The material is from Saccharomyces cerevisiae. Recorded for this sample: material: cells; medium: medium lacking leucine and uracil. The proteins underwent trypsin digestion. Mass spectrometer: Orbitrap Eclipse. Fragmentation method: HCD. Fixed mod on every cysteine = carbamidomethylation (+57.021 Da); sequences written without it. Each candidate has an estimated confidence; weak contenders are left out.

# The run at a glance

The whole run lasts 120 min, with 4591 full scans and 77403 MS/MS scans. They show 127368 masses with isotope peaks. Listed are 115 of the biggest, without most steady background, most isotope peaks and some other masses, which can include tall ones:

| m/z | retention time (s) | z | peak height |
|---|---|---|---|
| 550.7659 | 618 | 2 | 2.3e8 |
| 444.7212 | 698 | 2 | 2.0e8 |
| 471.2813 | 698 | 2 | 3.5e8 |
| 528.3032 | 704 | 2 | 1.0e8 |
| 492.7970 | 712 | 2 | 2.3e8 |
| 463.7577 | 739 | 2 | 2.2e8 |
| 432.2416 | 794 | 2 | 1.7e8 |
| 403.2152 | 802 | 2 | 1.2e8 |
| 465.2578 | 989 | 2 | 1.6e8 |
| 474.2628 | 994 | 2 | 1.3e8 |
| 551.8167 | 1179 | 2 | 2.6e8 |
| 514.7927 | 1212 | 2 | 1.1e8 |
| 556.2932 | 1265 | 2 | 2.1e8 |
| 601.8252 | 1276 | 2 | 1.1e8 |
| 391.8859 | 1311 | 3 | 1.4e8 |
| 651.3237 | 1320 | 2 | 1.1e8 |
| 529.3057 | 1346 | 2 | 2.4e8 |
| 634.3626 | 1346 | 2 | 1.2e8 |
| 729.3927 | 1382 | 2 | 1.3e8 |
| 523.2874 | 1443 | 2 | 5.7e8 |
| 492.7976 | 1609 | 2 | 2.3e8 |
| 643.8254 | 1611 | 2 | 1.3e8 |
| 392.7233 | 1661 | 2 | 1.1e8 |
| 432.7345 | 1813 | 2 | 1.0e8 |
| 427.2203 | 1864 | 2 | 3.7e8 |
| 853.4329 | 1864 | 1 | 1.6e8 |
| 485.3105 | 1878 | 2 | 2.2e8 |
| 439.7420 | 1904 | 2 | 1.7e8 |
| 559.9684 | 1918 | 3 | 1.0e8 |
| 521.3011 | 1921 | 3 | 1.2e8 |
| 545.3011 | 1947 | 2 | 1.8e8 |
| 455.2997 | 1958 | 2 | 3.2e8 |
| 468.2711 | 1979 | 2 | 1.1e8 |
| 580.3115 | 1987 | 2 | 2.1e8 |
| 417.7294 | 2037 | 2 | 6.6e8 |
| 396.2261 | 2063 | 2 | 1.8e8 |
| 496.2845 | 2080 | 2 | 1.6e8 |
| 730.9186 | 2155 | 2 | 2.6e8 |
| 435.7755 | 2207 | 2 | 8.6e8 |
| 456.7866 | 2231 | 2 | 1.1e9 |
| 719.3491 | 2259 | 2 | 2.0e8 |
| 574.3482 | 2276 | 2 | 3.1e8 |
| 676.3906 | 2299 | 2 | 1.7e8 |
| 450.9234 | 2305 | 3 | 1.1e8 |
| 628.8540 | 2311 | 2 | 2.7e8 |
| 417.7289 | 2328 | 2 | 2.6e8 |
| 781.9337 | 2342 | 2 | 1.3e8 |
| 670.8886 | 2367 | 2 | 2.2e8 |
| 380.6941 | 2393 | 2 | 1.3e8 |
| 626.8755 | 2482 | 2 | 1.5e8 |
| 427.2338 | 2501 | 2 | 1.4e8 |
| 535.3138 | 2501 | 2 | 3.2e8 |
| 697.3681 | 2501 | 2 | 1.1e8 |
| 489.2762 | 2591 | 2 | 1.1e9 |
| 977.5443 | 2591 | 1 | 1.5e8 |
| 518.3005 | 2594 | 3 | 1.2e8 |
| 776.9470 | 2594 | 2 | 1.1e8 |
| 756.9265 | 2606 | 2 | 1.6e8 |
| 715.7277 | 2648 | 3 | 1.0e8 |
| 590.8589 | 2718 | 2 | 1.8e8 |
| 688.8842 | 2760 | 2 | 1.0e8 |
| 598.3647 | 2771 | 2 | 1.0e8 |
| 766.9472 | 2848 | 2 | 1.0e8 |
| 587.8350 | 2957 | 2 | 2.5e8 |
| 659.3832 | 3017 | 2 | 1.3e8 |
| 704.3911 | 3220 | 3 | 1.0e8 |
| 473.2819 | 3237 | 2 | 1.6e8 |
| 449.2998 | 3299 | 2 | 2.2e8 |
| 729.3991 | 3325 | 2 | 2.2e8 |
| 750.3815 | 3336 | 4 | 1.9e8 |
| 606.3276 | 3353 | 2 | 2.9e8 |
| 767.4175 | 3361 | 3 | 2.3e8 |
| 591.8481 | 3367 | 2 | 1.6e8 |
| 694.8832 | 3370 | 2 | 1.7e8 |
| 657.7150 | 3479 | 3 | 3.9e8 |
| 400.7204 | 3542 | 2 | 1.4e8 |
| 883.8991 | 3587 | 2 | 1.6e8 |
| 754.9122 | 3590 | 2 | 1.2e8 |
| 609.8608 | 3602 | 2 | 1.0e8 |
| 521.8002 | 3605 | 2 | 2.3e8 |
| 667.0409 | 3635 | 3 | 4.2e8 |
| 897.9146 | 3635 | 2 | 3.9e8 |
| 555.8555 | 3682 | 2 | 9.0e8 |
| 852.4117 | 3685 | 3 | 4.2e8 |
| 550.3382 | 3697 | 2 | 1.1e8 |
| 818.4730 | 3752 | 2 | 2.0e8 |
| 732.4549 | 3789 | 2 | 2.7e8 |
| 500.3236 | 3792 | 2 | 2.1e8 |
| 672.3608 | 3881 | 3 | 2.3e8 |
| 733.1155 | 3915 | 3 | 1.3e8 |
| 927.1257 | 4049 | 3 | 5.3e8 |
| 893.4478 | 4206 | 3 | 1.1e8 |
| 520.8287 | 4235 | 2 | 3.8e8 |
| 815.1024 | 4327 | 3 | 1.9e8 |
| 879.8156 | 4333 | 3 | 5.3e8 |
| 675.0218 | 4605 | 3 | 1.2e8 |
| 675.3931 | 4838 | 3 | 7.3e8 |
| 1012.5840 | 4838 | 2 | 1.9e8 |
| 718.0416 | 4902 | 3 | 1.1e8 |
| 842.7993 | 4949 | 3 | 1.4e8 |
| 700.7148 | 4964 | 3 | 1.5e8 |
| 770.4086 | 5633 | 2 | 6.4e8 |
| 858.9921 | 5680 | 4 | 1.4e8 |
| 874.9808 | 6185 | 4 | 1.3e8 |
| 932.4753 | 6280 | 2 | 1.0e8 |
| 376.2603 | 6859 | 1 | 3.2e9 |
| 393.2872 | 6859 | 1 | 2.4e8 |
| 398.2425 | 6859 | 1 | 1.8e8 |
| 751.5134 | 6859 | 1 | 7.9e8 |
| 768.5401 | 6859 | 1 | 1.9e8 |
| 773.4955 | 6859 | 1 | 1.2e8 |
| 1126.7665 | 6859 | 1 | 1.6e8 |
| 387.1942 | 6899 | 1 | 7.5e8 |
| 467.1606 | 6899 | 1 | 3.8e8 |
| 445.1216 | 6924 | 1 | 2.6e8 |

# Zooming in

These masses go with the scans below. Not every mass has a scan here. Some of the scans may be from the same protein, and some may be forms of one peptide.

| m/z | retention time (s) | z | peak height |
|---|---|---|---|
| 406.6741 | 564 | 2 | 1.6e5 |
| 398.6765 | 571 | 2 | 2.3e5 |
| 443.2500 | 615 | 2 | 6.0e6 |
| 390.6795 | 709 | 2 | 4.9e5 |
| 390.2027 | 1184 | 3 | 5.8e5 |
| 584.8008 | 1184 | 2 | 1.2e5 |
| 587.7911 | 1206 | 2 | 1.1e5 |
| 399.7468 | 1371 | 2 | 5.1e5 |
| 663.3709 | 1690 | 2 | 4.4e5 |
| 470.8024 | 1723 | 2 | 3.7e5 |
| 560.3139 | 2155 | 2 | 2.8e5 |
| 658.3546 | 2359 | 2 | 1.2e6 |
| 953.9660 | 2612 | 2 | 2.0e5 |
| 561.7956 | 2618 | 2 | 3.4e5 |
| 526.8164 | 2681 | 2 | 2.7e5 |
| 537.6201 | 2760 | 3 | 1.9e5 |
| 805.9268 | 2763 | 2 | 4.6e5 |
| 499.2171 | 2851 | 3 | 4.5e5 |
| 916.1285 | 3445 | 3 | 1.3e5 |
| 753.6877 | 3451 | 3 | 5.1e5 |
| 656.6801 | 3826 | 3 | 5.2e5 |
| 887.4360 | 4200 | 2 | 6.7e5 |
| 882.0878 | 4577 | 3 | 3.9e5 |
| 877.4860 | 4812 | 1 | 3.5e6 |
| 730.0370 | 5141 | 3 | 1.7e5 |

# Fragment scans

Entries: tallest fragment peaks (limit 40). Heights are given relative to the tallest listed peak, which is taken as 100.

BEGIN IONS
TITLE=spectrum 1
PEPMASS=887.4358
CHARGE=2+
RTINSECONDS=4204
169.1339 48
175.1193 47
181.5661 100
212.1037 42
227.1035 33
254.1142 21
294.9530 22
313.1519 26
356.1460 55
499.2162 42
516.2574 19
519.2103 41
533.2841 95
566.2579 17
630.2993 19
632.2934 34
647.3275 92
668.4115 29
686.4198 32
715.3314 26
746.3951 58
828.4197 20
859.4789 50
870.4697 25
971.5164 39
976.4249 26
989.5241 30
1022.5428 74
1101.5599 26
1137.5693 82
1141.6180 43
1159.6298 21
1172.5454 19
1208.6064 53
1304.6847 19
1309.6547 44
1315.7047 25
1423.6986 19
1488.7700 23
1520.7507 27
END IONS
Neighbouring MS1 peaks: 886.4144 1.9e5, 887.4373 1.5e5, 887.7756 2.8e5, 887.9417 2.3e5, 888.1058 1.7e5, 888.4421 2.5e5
Peptide candidates:
- (ac)-PNPNTADYLVNPNFR (prob. 0.99)
Ions assigned: y4 (533.2841), y5 (647.3275), y9 (1137.5693), y8 (1022.5428), y6 (746.3951), y10 (1208.6064), y7 (859.4789), y1 (175.1193), y11 (1309.6547), int(NP) (212.1037), int(PNTAD) (499.2162), y13 (1520.7507), int(PNT) (313.1519), b2 (254.1142), y4-NH3 (516.2574), y12 (1423.6986), y5-NH3 (630.2993), b5 (566.2579)

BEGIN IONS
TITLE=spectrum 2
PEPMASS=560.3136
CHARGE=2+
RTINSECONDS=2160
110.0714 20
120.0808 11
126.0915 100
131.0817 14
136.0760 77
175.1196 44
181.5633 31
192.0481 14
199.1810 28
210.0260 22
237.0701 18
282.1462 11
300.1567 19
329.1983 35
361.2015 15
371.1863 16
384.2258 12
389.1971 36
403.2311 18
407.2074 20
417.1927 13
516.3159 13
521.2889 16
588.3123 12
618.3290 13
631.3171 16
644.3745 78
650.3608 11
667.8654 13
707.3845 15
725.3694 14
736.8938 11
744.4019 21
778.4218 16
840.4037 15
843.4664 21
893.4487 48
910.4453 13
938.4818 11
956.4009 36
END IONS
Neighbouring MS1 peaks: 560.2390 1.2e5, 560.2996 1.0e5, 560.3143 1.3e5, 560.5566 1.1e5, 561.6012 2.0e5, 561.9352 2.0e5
Peptide candidates:
- LLDAGYAAK(ac)R (prob. 0.99)
Ions assigned: imm K(ac)-NH3 (126.0915), imm Y (136.0760), y8 (893.4487), y1 (175.1196), a2 (199.1810), int(LDA) (300.1567), y7 (778.4218), y6 (707.3845), y5 (650.3608)

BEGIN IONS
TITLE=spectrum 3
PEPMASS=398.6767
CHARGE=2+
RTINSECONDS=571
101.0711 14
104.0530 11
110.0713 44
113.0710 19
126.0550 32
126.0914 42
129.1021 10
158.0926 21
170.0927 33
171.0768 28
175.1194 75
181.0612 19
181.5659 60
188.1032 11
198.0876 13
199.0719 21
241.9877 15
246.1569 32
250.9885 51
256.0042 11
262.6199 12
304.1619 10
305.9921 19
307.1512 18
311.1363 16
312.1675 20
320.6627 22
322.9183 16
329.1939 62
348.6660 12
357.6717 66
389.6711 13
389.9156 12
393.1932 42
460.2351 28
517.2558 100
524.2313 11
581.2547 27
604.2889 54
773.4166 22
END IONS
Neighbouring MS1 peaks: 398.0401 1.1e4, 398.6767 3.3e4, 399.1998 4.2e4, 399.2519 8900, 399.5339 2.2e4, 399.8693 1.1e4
Peptide candidates:
- QSGMM(ox)AR (prob. 0.95)
Ions assigned: y5-CH4SO (517.2558), y1 (175.1194), y3-CH4SO (329.1939), y6-CH4SO (604.2889), y3 (393.1932), y2 (246.1569), y4-CH4SO (460.2351), y5 (581.2547), y1-NH3 (158.0926), b2-NH3 (199.0719), a1 (101.0711), b2-H2O (198.0876), precursor-H2O++ (389.6711), y4++ (262.6199), y4 (524.2313), a2 (188.1032), imm M (104.0530)

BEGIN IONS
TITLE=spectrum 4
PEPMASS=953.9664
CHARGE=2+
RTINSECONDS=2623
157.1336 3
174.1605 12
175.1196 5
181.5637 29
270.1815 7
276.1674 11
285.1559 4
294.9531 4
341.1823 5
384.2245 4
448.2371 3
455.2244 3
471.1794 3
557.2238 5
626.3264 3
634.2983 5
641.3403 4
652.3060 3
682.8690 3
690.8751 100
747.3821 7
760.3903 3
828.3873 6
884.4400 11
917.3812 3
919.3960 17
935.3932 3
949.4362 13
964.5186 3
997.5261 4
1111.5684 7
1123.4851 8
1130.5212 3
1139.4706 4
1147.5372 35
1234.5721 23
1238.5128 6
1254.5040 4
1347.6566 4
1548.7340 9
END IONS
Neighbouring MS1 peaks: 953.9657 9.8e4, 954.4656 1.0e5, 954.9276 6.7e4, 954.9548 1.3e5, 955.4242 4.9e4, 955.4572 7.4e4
Peptide candidates:
- TSK(ac)GGSLSPTPEAFNDTR (prob. 0.90)
Ions assigned: y10 (1147.5372), y11 (1234.5721), y8 (949.4362), y2 (276.1674), y15 (1548.7340), y1 (175.1196), b3-H2O (341.1823), y5-H2O (634.2983), y12 (1347.6566), int(K(ac)GG) (285.1559), y5 (652.3060), b8 (760.3903), b5-H2O (455.2244), y10-NH3 (1130.5212)

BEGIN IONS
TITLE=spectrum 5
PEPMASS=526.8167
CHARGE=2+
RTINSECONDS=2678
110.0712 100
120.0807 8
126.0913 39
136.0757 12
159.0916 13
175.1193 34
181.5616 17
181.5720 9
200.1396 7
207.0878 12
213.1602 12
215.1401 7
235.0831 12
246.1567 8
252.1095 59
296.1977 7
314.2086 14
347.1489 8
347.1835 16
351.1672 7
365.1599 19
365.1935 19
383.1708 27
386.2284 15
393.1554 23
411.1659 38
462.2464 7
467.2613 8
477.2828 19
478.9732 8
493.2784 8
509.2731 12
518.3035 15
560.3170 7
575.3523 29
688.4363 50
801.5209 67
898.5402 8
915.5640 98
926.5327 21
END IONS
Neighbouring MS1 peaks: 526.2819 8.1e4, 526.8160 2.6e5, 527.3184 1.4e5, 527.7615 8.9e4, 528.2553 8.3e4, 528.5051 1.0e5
Peptide candidates:
- HNIISVLTR (prob. 0.99)
Ions assigned: imm H (110.0712), y8 (915.5640), y7 (801.5209), b2 (252.1095), y6 (688.4363), y1 (175.1193), y5 (575.3523), b3 (365.1935), b3-H2O (347.1835), precursor-NH3++ (518.3035), int(IIS) (314.2086), b2-NH3 (235.0831), int(VL) (213.1602), y8-NH3 (898.5402), int(IIS-H2O) (296.1977), int(LT) (215.1401)

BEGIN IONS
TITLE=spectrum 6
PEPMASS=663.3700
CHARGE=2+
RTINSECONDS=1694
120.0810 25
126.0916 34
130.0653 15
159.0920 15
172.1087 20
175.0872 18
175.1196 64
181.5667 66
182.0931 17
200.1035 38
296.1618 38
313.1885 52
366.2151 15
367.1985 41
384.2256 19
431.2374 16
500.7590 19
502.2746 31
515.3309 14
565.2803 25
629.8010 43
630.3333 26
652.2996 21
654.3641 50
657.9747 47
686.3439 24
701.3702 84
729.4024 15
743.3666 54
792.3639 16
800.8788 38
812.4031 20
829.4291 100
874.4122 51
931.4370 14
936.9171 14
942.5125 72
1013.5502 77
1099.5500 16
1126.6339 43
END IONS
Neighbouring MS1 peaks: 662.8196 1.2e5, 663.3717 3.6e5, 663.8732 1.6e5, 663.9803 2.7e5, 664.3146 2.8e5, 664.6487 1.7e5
Peptide candidates:
- QALALQAQAQQR (prob. 0.99)
Ions assigned: y7 (829.4291), y6 (701.3702), y9 (1013.5502), y8 (942.5125), y1 (175.1196), b3 (313.1885), precursor-H2O++ (654.3641), y10 (1126.6339), b4-NH3 (367.1985), b3-NH3 (296.1618), b2 (200.1035), y4 (502.2746), y5 (630.3333), y7-NH3 (812.4031), a2 (172.1087), b4 (384.2256), b2-H2O (182.0931), y3 (431.2374), b4-H2O (366.2151)

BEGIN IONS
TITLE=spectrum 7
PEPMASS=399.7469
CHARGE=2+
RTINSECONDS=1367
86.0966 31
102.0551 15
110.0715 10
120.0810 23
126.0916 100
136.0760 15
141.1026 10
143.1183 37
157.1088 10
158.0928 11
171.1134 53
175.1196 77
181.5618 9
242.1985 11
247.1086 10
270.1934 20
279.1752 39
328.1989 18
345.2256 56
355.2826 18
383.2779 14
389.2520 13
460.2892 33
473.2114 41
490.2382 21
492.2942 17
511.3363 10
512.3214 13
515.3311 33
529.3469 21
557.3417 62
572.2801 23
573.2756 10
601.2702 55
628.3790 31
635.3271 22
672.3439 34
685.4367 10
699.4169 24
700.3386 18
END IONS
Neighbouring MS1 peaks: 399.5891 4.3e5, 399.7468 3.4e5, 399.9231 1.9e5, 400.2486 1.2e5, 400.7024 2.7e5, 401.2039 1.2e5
Peptide candidates:
- VAAPATLR (prob. 0.99)
Ions assigned: y1 (175.1196), y5 (557.3417), b2 (171.1134), y5++ (279.1752), a2 (143.1183), y4 (460.2892), imm L/I (86.0966), y6 (628.3790), y7 (699.4169), y2-H2O (270.1934), y3 (389.2520), y1-NH3 (158.0928), y1-H2O (157.1088)

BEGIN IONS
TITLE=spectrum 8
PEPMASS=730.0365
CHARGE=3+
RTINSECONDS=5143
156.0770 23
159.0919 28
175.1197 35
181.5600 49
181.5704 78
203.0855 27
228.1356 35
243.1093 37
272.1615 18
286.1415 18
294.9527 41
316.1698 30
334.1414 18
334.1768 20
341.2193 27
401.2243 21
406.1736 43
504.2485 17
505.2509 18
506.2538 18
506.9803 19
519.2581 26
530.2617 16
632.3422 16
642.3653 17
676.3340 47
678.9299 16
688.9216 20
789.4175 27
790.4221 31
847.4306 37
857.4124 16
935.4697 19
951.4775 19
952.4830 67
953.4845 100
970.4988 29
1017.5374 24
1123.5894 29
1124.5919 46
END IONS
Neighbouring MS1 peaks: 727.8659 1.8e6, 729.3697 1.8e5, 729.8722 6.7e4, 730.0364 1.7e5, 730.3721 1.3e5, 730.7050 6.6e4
Peptide candidates:
- MALVNINNDWK(ac)SQLLYSH (prob. 0.99)
Ions assigned: y3 (406.1736), y7 (847.4306), y2 (243.1093), b3 (316.1698), imm W (159.0919), b2 (203.0855), y4 (519.2581), y8 (1017.5374), y1 (156.0770), b6 (642.3653), y5 (632.3422)

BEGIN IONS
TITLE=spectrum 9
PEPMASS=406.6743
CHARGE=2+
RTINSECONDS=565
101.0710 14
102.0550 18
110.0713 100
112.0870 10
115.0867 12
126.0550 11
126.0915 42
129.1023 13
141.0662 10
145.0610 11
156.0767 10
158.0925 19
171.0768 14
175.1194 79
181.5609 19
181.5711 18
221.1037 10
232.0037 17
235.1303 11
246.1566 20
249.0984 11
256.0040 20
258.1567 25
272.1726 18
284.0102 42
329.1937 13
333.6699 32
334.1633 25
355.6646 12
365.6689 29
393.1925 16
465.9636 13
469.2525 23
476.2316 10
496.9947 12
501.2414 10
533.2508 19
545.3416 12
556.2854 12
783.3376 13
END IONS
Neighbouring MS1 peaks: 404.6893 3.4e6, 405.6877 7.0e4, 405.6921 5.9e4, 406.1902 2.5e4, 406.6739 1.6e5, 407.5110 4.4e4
Against scan 3, this peptide measures about 16.00 Da heavier. Shared peaks include scan 3's y1, y2 and y3.
Peptide candidates:
- QSGM(ox)M(ox)AR (prob. 0.95)
Ions assigned: y1 (175.1194), y2 (246.1566), y1-NH3 (158.0925), y5-CH4SO (533.2508), y3 (393.1925), a1 (101.0710), y3-CH4SO (329.1937), imm R-NH3 (112.0870), y4-CH4SO (476.2316)

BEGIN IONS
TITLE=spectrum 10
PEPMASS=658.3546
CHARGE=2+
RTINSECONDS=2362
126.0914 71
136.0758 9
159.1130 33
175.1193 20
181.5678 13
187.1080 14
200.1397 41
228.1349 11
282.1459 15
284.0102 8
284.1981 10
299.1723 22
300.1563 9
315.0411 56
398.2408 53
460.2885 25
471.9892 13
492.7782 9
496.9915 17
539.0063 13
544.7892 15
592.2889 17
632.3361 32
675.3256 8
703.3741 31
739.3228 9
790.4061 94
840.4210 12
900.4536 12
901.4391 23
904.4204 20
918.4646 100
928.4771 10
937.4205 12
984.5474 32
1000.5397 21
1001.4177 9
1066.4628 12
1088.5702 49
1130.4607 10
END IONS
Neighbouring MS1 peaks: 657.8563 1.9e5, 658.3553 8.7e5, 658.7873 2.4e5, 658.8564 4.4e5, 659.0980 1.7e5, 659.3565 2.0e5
Peptide candidates:
- NLK(ac)QSAGDALTR (prob. 0.99)
Ions assigned: y9 (918.4646), y8 (790.4061), imm K(ac)-NH3 (126.0914), b3 (398.2408), y10 (1088.5702), a2 (200.1397), y6 (632.3361), y7 (703.3741), y4 (460.2885), y9-NH3 (901.4391), int(K(ac)Q) (299.1723), y1 (175.1193), y10++ (544.7892), y9-H2O (900.4536), b2 (228.1349), int(LK(ac)) (284.1981), int(DAL) (300.1563)

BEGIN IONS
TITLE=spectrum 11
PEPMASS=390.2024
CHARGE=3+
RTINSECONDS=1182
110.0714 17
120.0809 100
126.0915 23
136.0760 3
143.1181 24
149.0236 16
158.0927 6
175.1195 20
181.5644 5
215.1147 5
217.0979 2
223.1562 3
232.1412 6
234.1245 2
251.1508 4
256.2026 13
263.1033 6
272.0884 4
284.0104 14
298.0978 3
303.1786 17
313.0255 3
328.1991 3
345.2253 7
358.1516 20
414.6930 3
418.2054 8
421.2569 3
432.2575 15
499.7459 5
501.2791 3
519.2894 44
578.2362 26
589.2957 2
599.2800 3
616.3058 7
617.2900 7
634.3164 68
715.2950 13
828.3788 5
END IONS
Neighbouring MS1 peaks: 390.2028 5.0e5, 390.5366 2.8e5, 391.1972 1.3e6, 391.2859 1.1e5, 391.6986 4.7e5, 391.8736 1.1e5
Peptide candidates:
- GLK(ac)LHCDGAR (prob. 0.98)
Ions assigned: y5 (578.2362), a2 (143.1181), imm K(ac)-NH3 (126.0915), y6++ (358.1516), y1 (175.1195), imm H (110.0714), y3 (303.1786), y6 (715.2950), y4 (418.2054), y1-NH3 (158.0927), y8++ (499.7459), y7 (828.3788), y7++ (414.6930), int(K(ac)LH) (421.2569)

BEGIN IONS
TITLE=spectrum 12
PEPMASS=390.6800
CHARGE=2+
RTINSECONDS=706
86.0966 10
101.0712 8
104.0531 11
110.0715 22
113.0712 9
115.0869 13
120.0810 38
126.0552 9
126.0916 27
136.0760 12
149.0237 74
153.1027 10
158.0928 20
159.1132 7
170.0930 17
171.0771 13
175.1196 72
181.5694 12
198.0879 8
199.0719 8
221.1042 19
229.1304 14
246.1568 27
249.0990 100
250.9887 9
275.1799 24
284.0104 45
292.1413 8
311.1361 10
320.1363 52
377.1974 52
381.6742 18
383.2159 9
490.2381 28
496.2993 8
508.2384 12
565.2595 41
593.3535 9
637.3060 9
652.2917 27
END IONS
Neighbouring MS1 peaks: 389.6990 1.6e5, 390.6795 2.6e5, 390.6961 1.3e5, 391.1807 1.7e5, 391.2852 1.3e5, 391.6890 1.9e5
Relative to scan 3, the neutral mass is about 15.99 Da lighter. Recurring here: scan 3's y1 and y2. Moved by the same mass: that scan's y3 to 377.1974, y4 to 508.2384, y5 to 565.2595.
Peptide candidates:
- QSGMMAR (prob. 0.99)
Ions assigned: y1 (175.1196), y3 (377.1974), y5 (565.2595), y6 (652.2917), y2 (246.1568), y1-NH3 (158.0928), precursor-H2O++ (381.6742), y2-NH3 (229.1304), y4 (508.2384), imm M (104.0531), a1 (101.0712), b2-H2O (198.0879), b2-NH3 (199.0719)

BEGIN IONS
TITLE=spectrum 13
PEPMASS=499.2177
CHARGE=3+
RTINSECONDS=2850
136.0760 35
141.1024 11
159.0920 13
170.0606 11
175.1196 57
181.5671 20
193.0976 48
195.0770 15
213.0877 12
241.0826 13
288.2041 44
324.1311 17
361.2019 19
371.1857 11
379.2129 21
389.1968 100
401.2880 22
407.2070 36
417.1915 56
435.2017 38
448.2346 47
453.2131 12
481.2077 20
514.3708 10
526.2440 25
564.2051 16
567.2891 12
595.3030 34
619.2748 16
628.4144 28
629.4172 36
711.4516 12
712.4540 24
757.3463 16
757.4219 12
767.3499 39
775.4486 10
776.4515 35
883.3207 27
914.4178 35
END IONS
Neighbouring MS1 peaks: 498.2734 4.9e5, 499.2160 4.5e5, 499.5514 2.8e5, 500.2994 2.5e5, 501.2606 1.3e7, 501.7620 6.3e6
Peptide candidates:
- EEGEHFGDFCIR (prob. 0.99)
Ions assigned: y1 (175.1196), y3 (448.2346), y2 (288.2041), y6 (767.3499), y7 (914.4178), y4 (595.3030), b8-H2O (883.3207), y8++ (526.2440), int(GEH) (324.1311), b5-H2O (564.2051), y10++ (619.2748), b2-H2O (241.0826)

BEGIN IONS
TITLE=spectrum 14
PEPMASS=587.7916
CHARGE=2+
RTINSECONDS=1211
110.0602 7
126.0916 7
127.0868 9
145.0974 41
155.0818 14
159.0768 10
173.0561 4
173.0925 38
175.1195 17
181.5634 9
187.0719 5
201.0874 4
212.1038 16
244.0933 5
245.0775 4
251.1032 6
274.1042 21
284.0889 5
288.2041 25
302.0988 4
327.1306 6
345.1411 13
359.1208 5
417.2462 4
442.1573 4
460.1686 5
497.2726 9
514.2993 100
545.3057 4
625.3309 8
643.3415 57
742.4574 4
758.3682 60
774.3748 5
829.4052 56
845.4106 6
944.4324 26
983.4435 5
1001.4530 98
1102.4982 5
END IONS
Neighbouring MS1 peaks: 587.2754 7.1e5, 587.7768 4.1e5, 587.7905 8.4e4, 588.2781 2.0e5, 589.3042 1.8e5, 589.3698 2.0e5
Peptide candidates:
- ETVANDGALER (prob. 0.90)
Ions assigned: y1 (175.1195), y8 (845.4106), y7 (774.3748), y5 (545.3057), y3 (417.2462)
Further peaks fit a co-eluting peptide: ATGDADEPELR (2+, m/z 587.28): b2 (173.0925), y2 (288.2041), b4 (345.1411), y4 (514.2993), y5 (643.3415), y6 (758.3682), y7 (829.4052), y8 (944.4324), y9 (1001.4530), y10 (1102.4982)

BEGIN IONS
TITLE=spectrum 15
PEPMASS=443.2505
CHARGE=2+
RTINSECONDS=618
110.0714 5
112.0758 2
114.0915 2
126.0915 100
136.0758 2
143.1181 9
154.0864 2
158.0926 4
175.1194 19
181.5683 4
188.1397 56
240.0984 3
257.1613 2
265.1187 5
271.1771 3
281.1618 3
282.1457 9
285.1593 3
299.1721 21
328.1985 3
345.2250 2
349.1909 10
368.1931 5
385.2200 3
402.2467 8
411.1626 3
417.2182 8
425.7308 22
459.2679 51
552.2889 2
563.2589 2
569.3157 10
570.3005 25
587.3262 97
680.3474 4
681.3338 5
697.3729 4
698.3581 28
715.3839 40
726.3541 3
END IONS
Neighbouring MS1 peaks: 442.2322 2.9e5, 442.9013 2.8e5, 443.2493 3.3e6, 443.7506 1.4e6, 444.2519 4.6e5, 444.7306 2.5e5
Peptide candidates:
- K(ac)QQGGGIR (prob. 0.95)
Ions assigned: imm K(ac)-NH3 (126.0915), y6 (587.3262), y5 (459.2679), y7 (715.3839), y7-NH3 (698.3581), y6-NH3 (570.3005), b2 (299.1721), y1 (175.1194), a1 (143.1181), b2-NH3 (282.1457), y4 (402.2467), y1-NH3 (158.0926), y4-NH3 (385.2200), a2 (271.1771), b2-H2O (281.1618), y3-NH3 (328.1985), y3 (345.2250)

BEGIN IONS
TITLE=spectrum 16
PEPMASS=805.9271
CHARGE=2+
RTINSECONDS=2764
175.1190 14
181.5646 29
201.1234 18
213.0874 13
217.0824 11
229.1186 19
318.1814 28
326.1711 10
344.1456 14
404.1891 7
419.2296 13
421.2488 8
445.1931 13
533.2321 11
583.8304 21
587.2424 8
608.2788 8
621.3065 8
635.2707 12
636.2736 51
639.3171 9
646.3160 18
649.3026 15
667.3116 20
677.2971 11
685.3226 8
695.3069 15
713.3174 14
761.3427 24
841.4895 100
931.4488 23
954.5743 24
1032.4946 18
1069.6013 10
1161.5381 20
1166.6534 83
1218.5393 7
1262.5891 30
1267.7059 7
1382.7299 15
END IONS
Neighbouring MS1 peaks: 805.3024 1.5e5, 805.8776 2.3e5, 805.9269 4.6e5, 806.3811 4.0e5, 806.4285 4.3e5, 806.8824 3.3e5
Peptide candidates:
- VEDTPDLPQK(ac)TGIR (prob. 0.99)
Ions assigned: y7 (841.4895), y10 (1166.6534), y8 (954.5743), y10++ (583.8304), b2 (229.1186), a2 (201.1234), y12 (1382.7299), y1 (175.1190), b3 (344.1456), b4 (445.1931), int(PD) (213.0874), int(DT) (217.0824), int(PDL) (326.1711), y9 (1069.6013), y7++ (421.2488), y11 (1267.7059)

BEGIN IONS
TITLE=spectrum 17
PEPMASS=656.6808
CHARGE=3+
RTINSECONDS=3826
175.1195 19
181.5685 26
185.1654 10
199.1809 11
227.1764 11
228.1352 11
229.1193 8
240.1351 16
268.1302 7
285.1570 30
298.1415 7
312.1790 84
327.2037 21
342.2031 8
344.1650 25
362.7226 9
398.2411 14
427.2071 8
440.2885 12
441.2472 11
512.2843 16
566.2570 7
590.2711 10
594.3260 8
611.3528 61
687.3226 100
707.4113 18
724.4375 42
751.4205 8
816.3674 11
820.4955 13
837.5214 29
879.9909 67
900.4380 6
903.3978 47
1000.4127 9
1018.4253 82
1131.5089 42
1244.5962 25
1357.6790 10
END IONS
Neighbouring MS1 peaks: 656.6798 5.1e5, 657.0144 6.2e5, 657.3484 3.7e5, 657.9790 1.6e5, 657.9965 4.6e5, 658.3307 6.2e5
Peptide candidates:
- (ac)-KNINVLLIDSEPYDHR (prob. 0.50)
- K(ac)NINVLLIDSEPYDHR (prob. 0.45)
The fragments leave the site open.
Ions assigned for the first candidate: y5 (687.3226), y2 (312.1790), y8 (1018.4253), b5 (611.3528), y7 (903.3978), y9 (1131.5089), b6 (724.4375), b2 (285.1570), b7 (837.5214), y10 (1244.5962), y5++ (344.1650), int(INV) (327.2037), y1 (175.1195), b6-NH3 (707.4113), b4 (512.2843), b3 (398.2411), b7-NH3 (820.4955), int(INVL) (440.2885), int(NINV) (441.2472), int(LL-CO) (199.1809), y6 (816.3674), int(LL) (227.1764), int(NI) (228.1352), y4 (590.2711), y11 (1357.6790), b6++ (362.7226), y8-H2O (1000.4127), int(LID) (342.2031), int(ID) (229.1193), b5-NH3 (594.3260), y3 (427.2071), b2-NH3 (268.1302), y9++ (566.2570)

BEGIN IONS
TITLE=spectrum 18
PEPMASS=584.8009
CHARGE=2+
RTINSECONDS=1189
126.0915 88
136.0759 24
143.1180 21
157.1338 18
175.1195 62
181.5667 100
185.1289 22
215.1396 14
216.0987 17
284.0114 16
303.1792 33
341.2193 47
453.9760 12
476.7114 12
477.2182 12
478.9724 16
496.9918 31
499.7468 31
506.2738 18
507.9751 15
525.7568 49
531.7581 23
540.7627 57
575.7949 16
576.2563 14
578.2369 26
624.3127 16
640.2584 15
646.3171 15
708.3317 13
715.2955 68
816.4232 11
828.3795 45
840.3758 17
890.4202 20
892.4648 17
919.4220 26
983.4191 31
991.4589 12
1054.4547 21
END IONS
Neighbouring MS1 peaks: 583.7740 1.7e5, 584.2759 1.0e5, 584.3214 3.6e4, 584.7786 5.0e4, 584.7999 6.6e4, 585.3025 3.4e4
The same neutral mass as scan 11, in a different charge state and at about the same time. Recurring here: scan 11's y1, y3, y5, y6, y7 and y8++.
Peptide candidates:
- GLK(ac)LHCDGAR (prob. 0.99)
Ions assigned: imm K(ac)-NH3 (126.0915), y6 (715.2955), y1 (175.1195), b3 (341.2193), y7 (828.3795), y3 (303.1792), y8++ (499.7468), y5 (578.2369), a2 (143.1180), precursor-H2O++ (575.7949)

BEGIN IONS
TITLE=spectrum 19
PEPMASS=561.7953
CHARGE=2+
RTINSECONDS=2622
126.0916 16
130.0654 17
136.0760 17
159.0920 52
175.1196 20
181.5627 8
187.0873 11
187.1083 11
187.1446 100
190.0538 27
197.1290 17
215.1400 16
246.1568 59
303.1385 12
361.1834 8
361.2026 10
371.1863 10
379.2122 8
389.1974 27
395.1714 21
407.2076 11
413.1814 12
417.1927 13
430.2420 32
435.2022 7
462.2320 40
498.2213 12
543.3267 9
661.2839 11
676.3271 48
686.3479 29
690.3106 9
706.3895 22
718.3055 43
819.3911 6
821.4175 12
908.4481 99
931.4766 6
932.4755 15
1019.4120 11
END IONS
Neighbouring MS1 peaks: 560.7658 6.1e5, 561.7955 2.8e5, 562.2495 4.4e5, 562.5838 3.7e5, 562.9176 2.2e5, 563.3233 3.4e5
Peptide candidates:
- TISDYIPSAR (prob. 0.99)
Ions assigned: a2 (187.1446), y8 (908.4481), y2 (246.1568), y4 (430.2420), y6 (706.3895), y1 (175.1196), imm Y (136.0760), b2-H2O (197.1290), b2 (215.1400), y7 (821.4175), y5 (543.3267)

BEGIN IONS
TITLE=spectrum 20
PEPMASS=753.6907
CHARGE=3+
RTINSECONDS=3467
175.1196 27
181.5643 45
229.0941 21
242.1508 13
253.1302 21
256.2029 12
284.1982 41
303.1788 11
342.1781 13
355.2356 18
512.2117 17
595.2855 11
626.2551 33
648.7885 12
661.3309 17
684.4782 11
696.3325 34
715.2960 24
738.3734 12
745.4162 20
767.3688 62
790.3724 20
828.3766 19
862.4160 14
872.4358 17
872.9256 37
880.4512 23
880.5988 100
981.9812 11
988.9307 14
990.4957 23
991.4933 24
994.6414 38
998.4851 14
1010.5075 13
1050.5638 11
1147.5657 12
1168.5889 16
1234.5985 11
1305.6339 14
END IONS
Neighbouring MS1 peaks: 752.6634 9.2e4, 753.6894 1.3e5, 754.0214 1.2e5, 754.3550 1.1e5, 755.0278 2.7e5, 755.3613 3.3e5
Peptide candidates:
- IK(ac)AWCM(ox)ENGLK(ac)LHCDGAR (prob. 0.40)
- something else (prob. 0.60)
Ions assigned: b2 (284.1982), y1 (175.1196), y6 (715.2960), y7 (828.3766), b3 (355.2356), y10 (1168.5889), y8 (998.4851), a2 (256.2029), y3 (303.1788)

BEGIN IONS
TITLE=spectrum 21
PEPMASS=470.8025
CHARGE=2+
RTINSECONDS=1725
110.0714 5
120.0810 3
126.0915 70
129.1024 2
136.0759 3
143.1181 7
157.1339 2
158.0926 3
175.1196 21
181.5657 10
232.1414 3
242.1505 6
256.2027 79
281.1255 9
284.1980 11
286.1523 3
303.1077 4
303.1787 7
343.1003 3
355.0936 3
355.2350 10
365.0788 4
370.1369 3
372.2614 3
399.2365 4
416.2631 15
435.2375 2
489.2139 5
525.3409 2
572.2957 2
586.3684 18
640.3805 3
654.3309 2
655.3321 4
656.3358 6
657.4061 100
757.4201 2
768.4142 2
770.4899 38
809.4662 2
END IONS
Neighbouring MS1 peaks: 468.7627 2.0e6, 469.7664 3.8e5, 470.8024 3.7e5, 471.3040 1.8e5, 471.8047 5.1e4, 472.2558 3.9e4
Peptide candidates:
- K(ac)LAK(ac)LQR (prob. 0.90)
Ions assigned: y5 (657.4061), a2 (256.2027), imm K(ac)-NH3 (126.0915), y6 (770.4899), y1 (175.1196), y4 (586.3684), y3 (416.2631), b2 (284.1980), b3 (355.2350), y2 (303.1787), a1 (143.1181), int(AK(ac)) (242.1505), y3-NH3 (399.2365), y2-NH3 (286.1523), y5-NH3 (640.3805), y1-NH3 (158.0926), b4 (525.3409)

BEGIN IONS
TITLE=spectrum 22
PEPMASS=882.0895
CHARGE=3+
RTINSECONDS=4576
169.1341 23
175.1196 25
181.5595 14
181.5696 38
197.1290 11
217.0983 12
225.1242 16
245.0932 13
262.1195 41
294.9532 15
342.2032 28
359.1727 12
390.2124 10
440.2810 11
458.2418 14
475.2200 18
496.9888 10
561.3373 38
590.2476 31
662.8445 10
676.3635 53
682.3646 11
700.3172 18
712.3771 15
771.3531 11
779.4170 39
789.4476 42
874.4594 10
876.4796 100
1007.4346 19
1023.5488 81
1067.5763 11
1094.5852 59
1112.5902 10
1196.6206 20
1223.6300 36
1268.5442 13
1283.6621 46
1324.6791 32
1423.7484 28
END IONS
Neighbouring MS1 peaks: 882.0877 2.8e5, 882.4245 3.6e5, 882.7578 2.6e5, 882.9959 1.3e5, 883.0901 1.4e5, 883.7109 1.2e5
Peptide candidates:
- FNPVYDDPSTDK(ac)EAFSLDSSVIR (prob. 0.99)
Ions assigned: y8 (876.4796), y9 (1023.5488), y10 (1094.5852), y6 (676.3635), y7 (789.4476), b2 (262.1195), y5 (561.3373), y11 (1223.6300), int(PVYDD) (590.2476), y1 (175.1196), int(PV-CO) (169.1341), int(PVYD) (475.2200), int(PSTDK(ac)E) (700.3172), b4 (458.2418), b2-NH3 (245.0932), b3 (359.1727), int(PV) (197.1290)

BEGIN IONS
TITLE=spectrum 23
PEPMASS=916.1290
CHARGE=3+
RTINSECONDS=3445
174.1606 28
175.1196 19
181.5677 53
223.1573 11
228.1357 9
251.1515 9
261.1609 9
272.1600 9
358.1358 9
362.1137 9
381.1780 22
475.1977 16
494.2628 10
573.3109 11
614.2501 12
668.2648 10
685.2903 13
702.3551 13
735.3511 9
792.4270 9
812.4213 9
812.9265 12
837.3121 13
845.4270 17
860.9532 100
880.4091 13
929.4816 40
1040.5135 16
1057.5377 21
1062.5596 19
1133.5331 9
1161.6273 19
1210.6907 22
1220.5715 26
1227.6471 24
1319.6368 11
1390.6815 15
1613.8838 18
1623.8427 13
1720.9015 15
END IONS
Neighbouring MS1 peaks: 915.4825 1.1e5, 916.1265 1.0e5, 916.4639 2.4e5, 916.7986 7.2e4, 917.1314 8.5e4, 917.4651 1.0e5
Peptide candidates:
- NDQQQAPLMPPADIK(ac)QGK(ac)EQAAQR (prob. 0.90)
Ions assigned: y15++ (860.9532), y8 (929.4816), b11 (1220.5715), y10 (1227.6471), int(PPAD) (381.1780), y9 (1057.5377), y1 (175.1196), b15++ (845.4270), y9-NH3 (1040.5135), y15 (1720.9015), y6 (702.3551), b6 (685.2903), y14 (1623.8427), y14++ 13C (812.9265), b5 (614.2501), y5 (573.3109), b6-NH3 (668.2648), int(PPADI) (494.2628), b3 (358.1358), int(GK(ac)) (228.1357), y14++ (812.4213)

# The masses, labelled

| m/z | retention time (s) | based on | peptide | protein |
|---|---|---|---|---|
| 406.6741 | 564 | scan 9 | QSGM(ox)M(ox)AR | GLY1 |
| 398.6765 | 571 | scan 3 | QSGMM(ox)AR | GLY1 |
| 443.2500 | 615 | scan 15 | K(ac)QQGGGIR | GLY1 |
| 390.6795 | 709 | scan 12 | QSGMMAR | GLY1 |
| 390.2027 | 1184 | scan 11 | GLK(ac)LHCDGAR | GLY1 |
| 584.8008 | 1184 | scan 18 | GLK(ac)LHCDGAR | GLY1 |
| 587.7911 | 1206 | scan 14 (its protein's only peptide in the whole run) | ETVANDGALER | MUB1 (rests on one peptide) |
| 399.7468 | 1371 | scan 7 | VAAPATLR | KIN2 |
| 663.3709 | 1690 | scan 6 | QALALQAQAQQR | KIN2 |
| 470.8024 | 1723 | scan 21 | K(ac)LAK(ac)LQR | KIN2 |
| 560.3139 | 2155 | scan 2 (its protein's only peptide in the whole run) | LLDAGYAAK(ac)R | PPZ1 (or a close relative) (rests on one peptide) |
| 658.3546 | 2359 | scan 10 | NLK(ac)QSAGDALTR | MET5 |
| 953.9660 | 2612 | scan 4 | TSK(ac)GGSLSPTPEAFNDTR | KIN2 |
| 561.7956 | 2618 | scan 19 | TISDYIPSAR | KIN2 |
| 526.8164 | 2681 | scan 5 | HNIISVLTR | KIN2 |
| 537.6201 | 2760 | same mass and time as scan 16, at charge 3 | VEDTPDLPQK(ac)TGIR | MET5 |
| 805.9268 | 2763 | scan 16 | VEDTPDLPQK(ac)TGIR | MET5 |
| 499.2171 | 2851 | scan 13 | EEGEHFGDFCIR | MET5 |
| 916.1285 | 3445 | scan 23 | NDQQQAPLMPPADIK(ac)QGK(ac)EQAAQR | KIN2 |
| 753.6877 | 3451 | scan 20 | IK(ac)AWCM(ox)ENGLK(ac)LHCDGAR (only a guess) | GLY1, if the peptide is right |
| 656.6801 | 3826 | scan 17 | (ac)-KNINVLLIDSEPYDHR (site uncertain) | MET5 |
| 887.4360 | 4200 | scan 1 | (ac)-PNPNTADYLVNPNFR | KIN2 |
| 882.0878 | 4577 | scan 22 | FNPVYDDPSTDK(ac)EAFSLDSSVIR | MET5 |
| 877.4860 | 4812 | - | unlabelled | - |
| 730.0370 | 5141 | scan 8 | MALVNINNDWK(ac)SQLLYSH | GLY1 |

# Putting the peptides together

- Scans 1, 4, 5, 6, 7, 19, 21 and 23: 8 peptides of Serine/threonine-protein kinase KIN2 (KIN2, P13186). These scans cover residues 2-42, 52-75, 512-518, 520-531, 704-713 and 938-946 of its 1147 residues.
- Scans 3, 8, 9, 11, 12, 15 and 18: 4 peptides of Low specificity L-threonine aldolase (GLY1, P37303). These scans cover residues 176-185 and 238-270 of its 387 residues. Scan 20 may belong here too.
- Scans 10, 13, 16, 17 and 22: 5 peptides of Sulfite reductase [NADPH] subunit beta (MET5, P47169). These scans cover residues 502-517, 601-623, 649-660, 1228-1241 and 1409-1420 of its 1442 residues.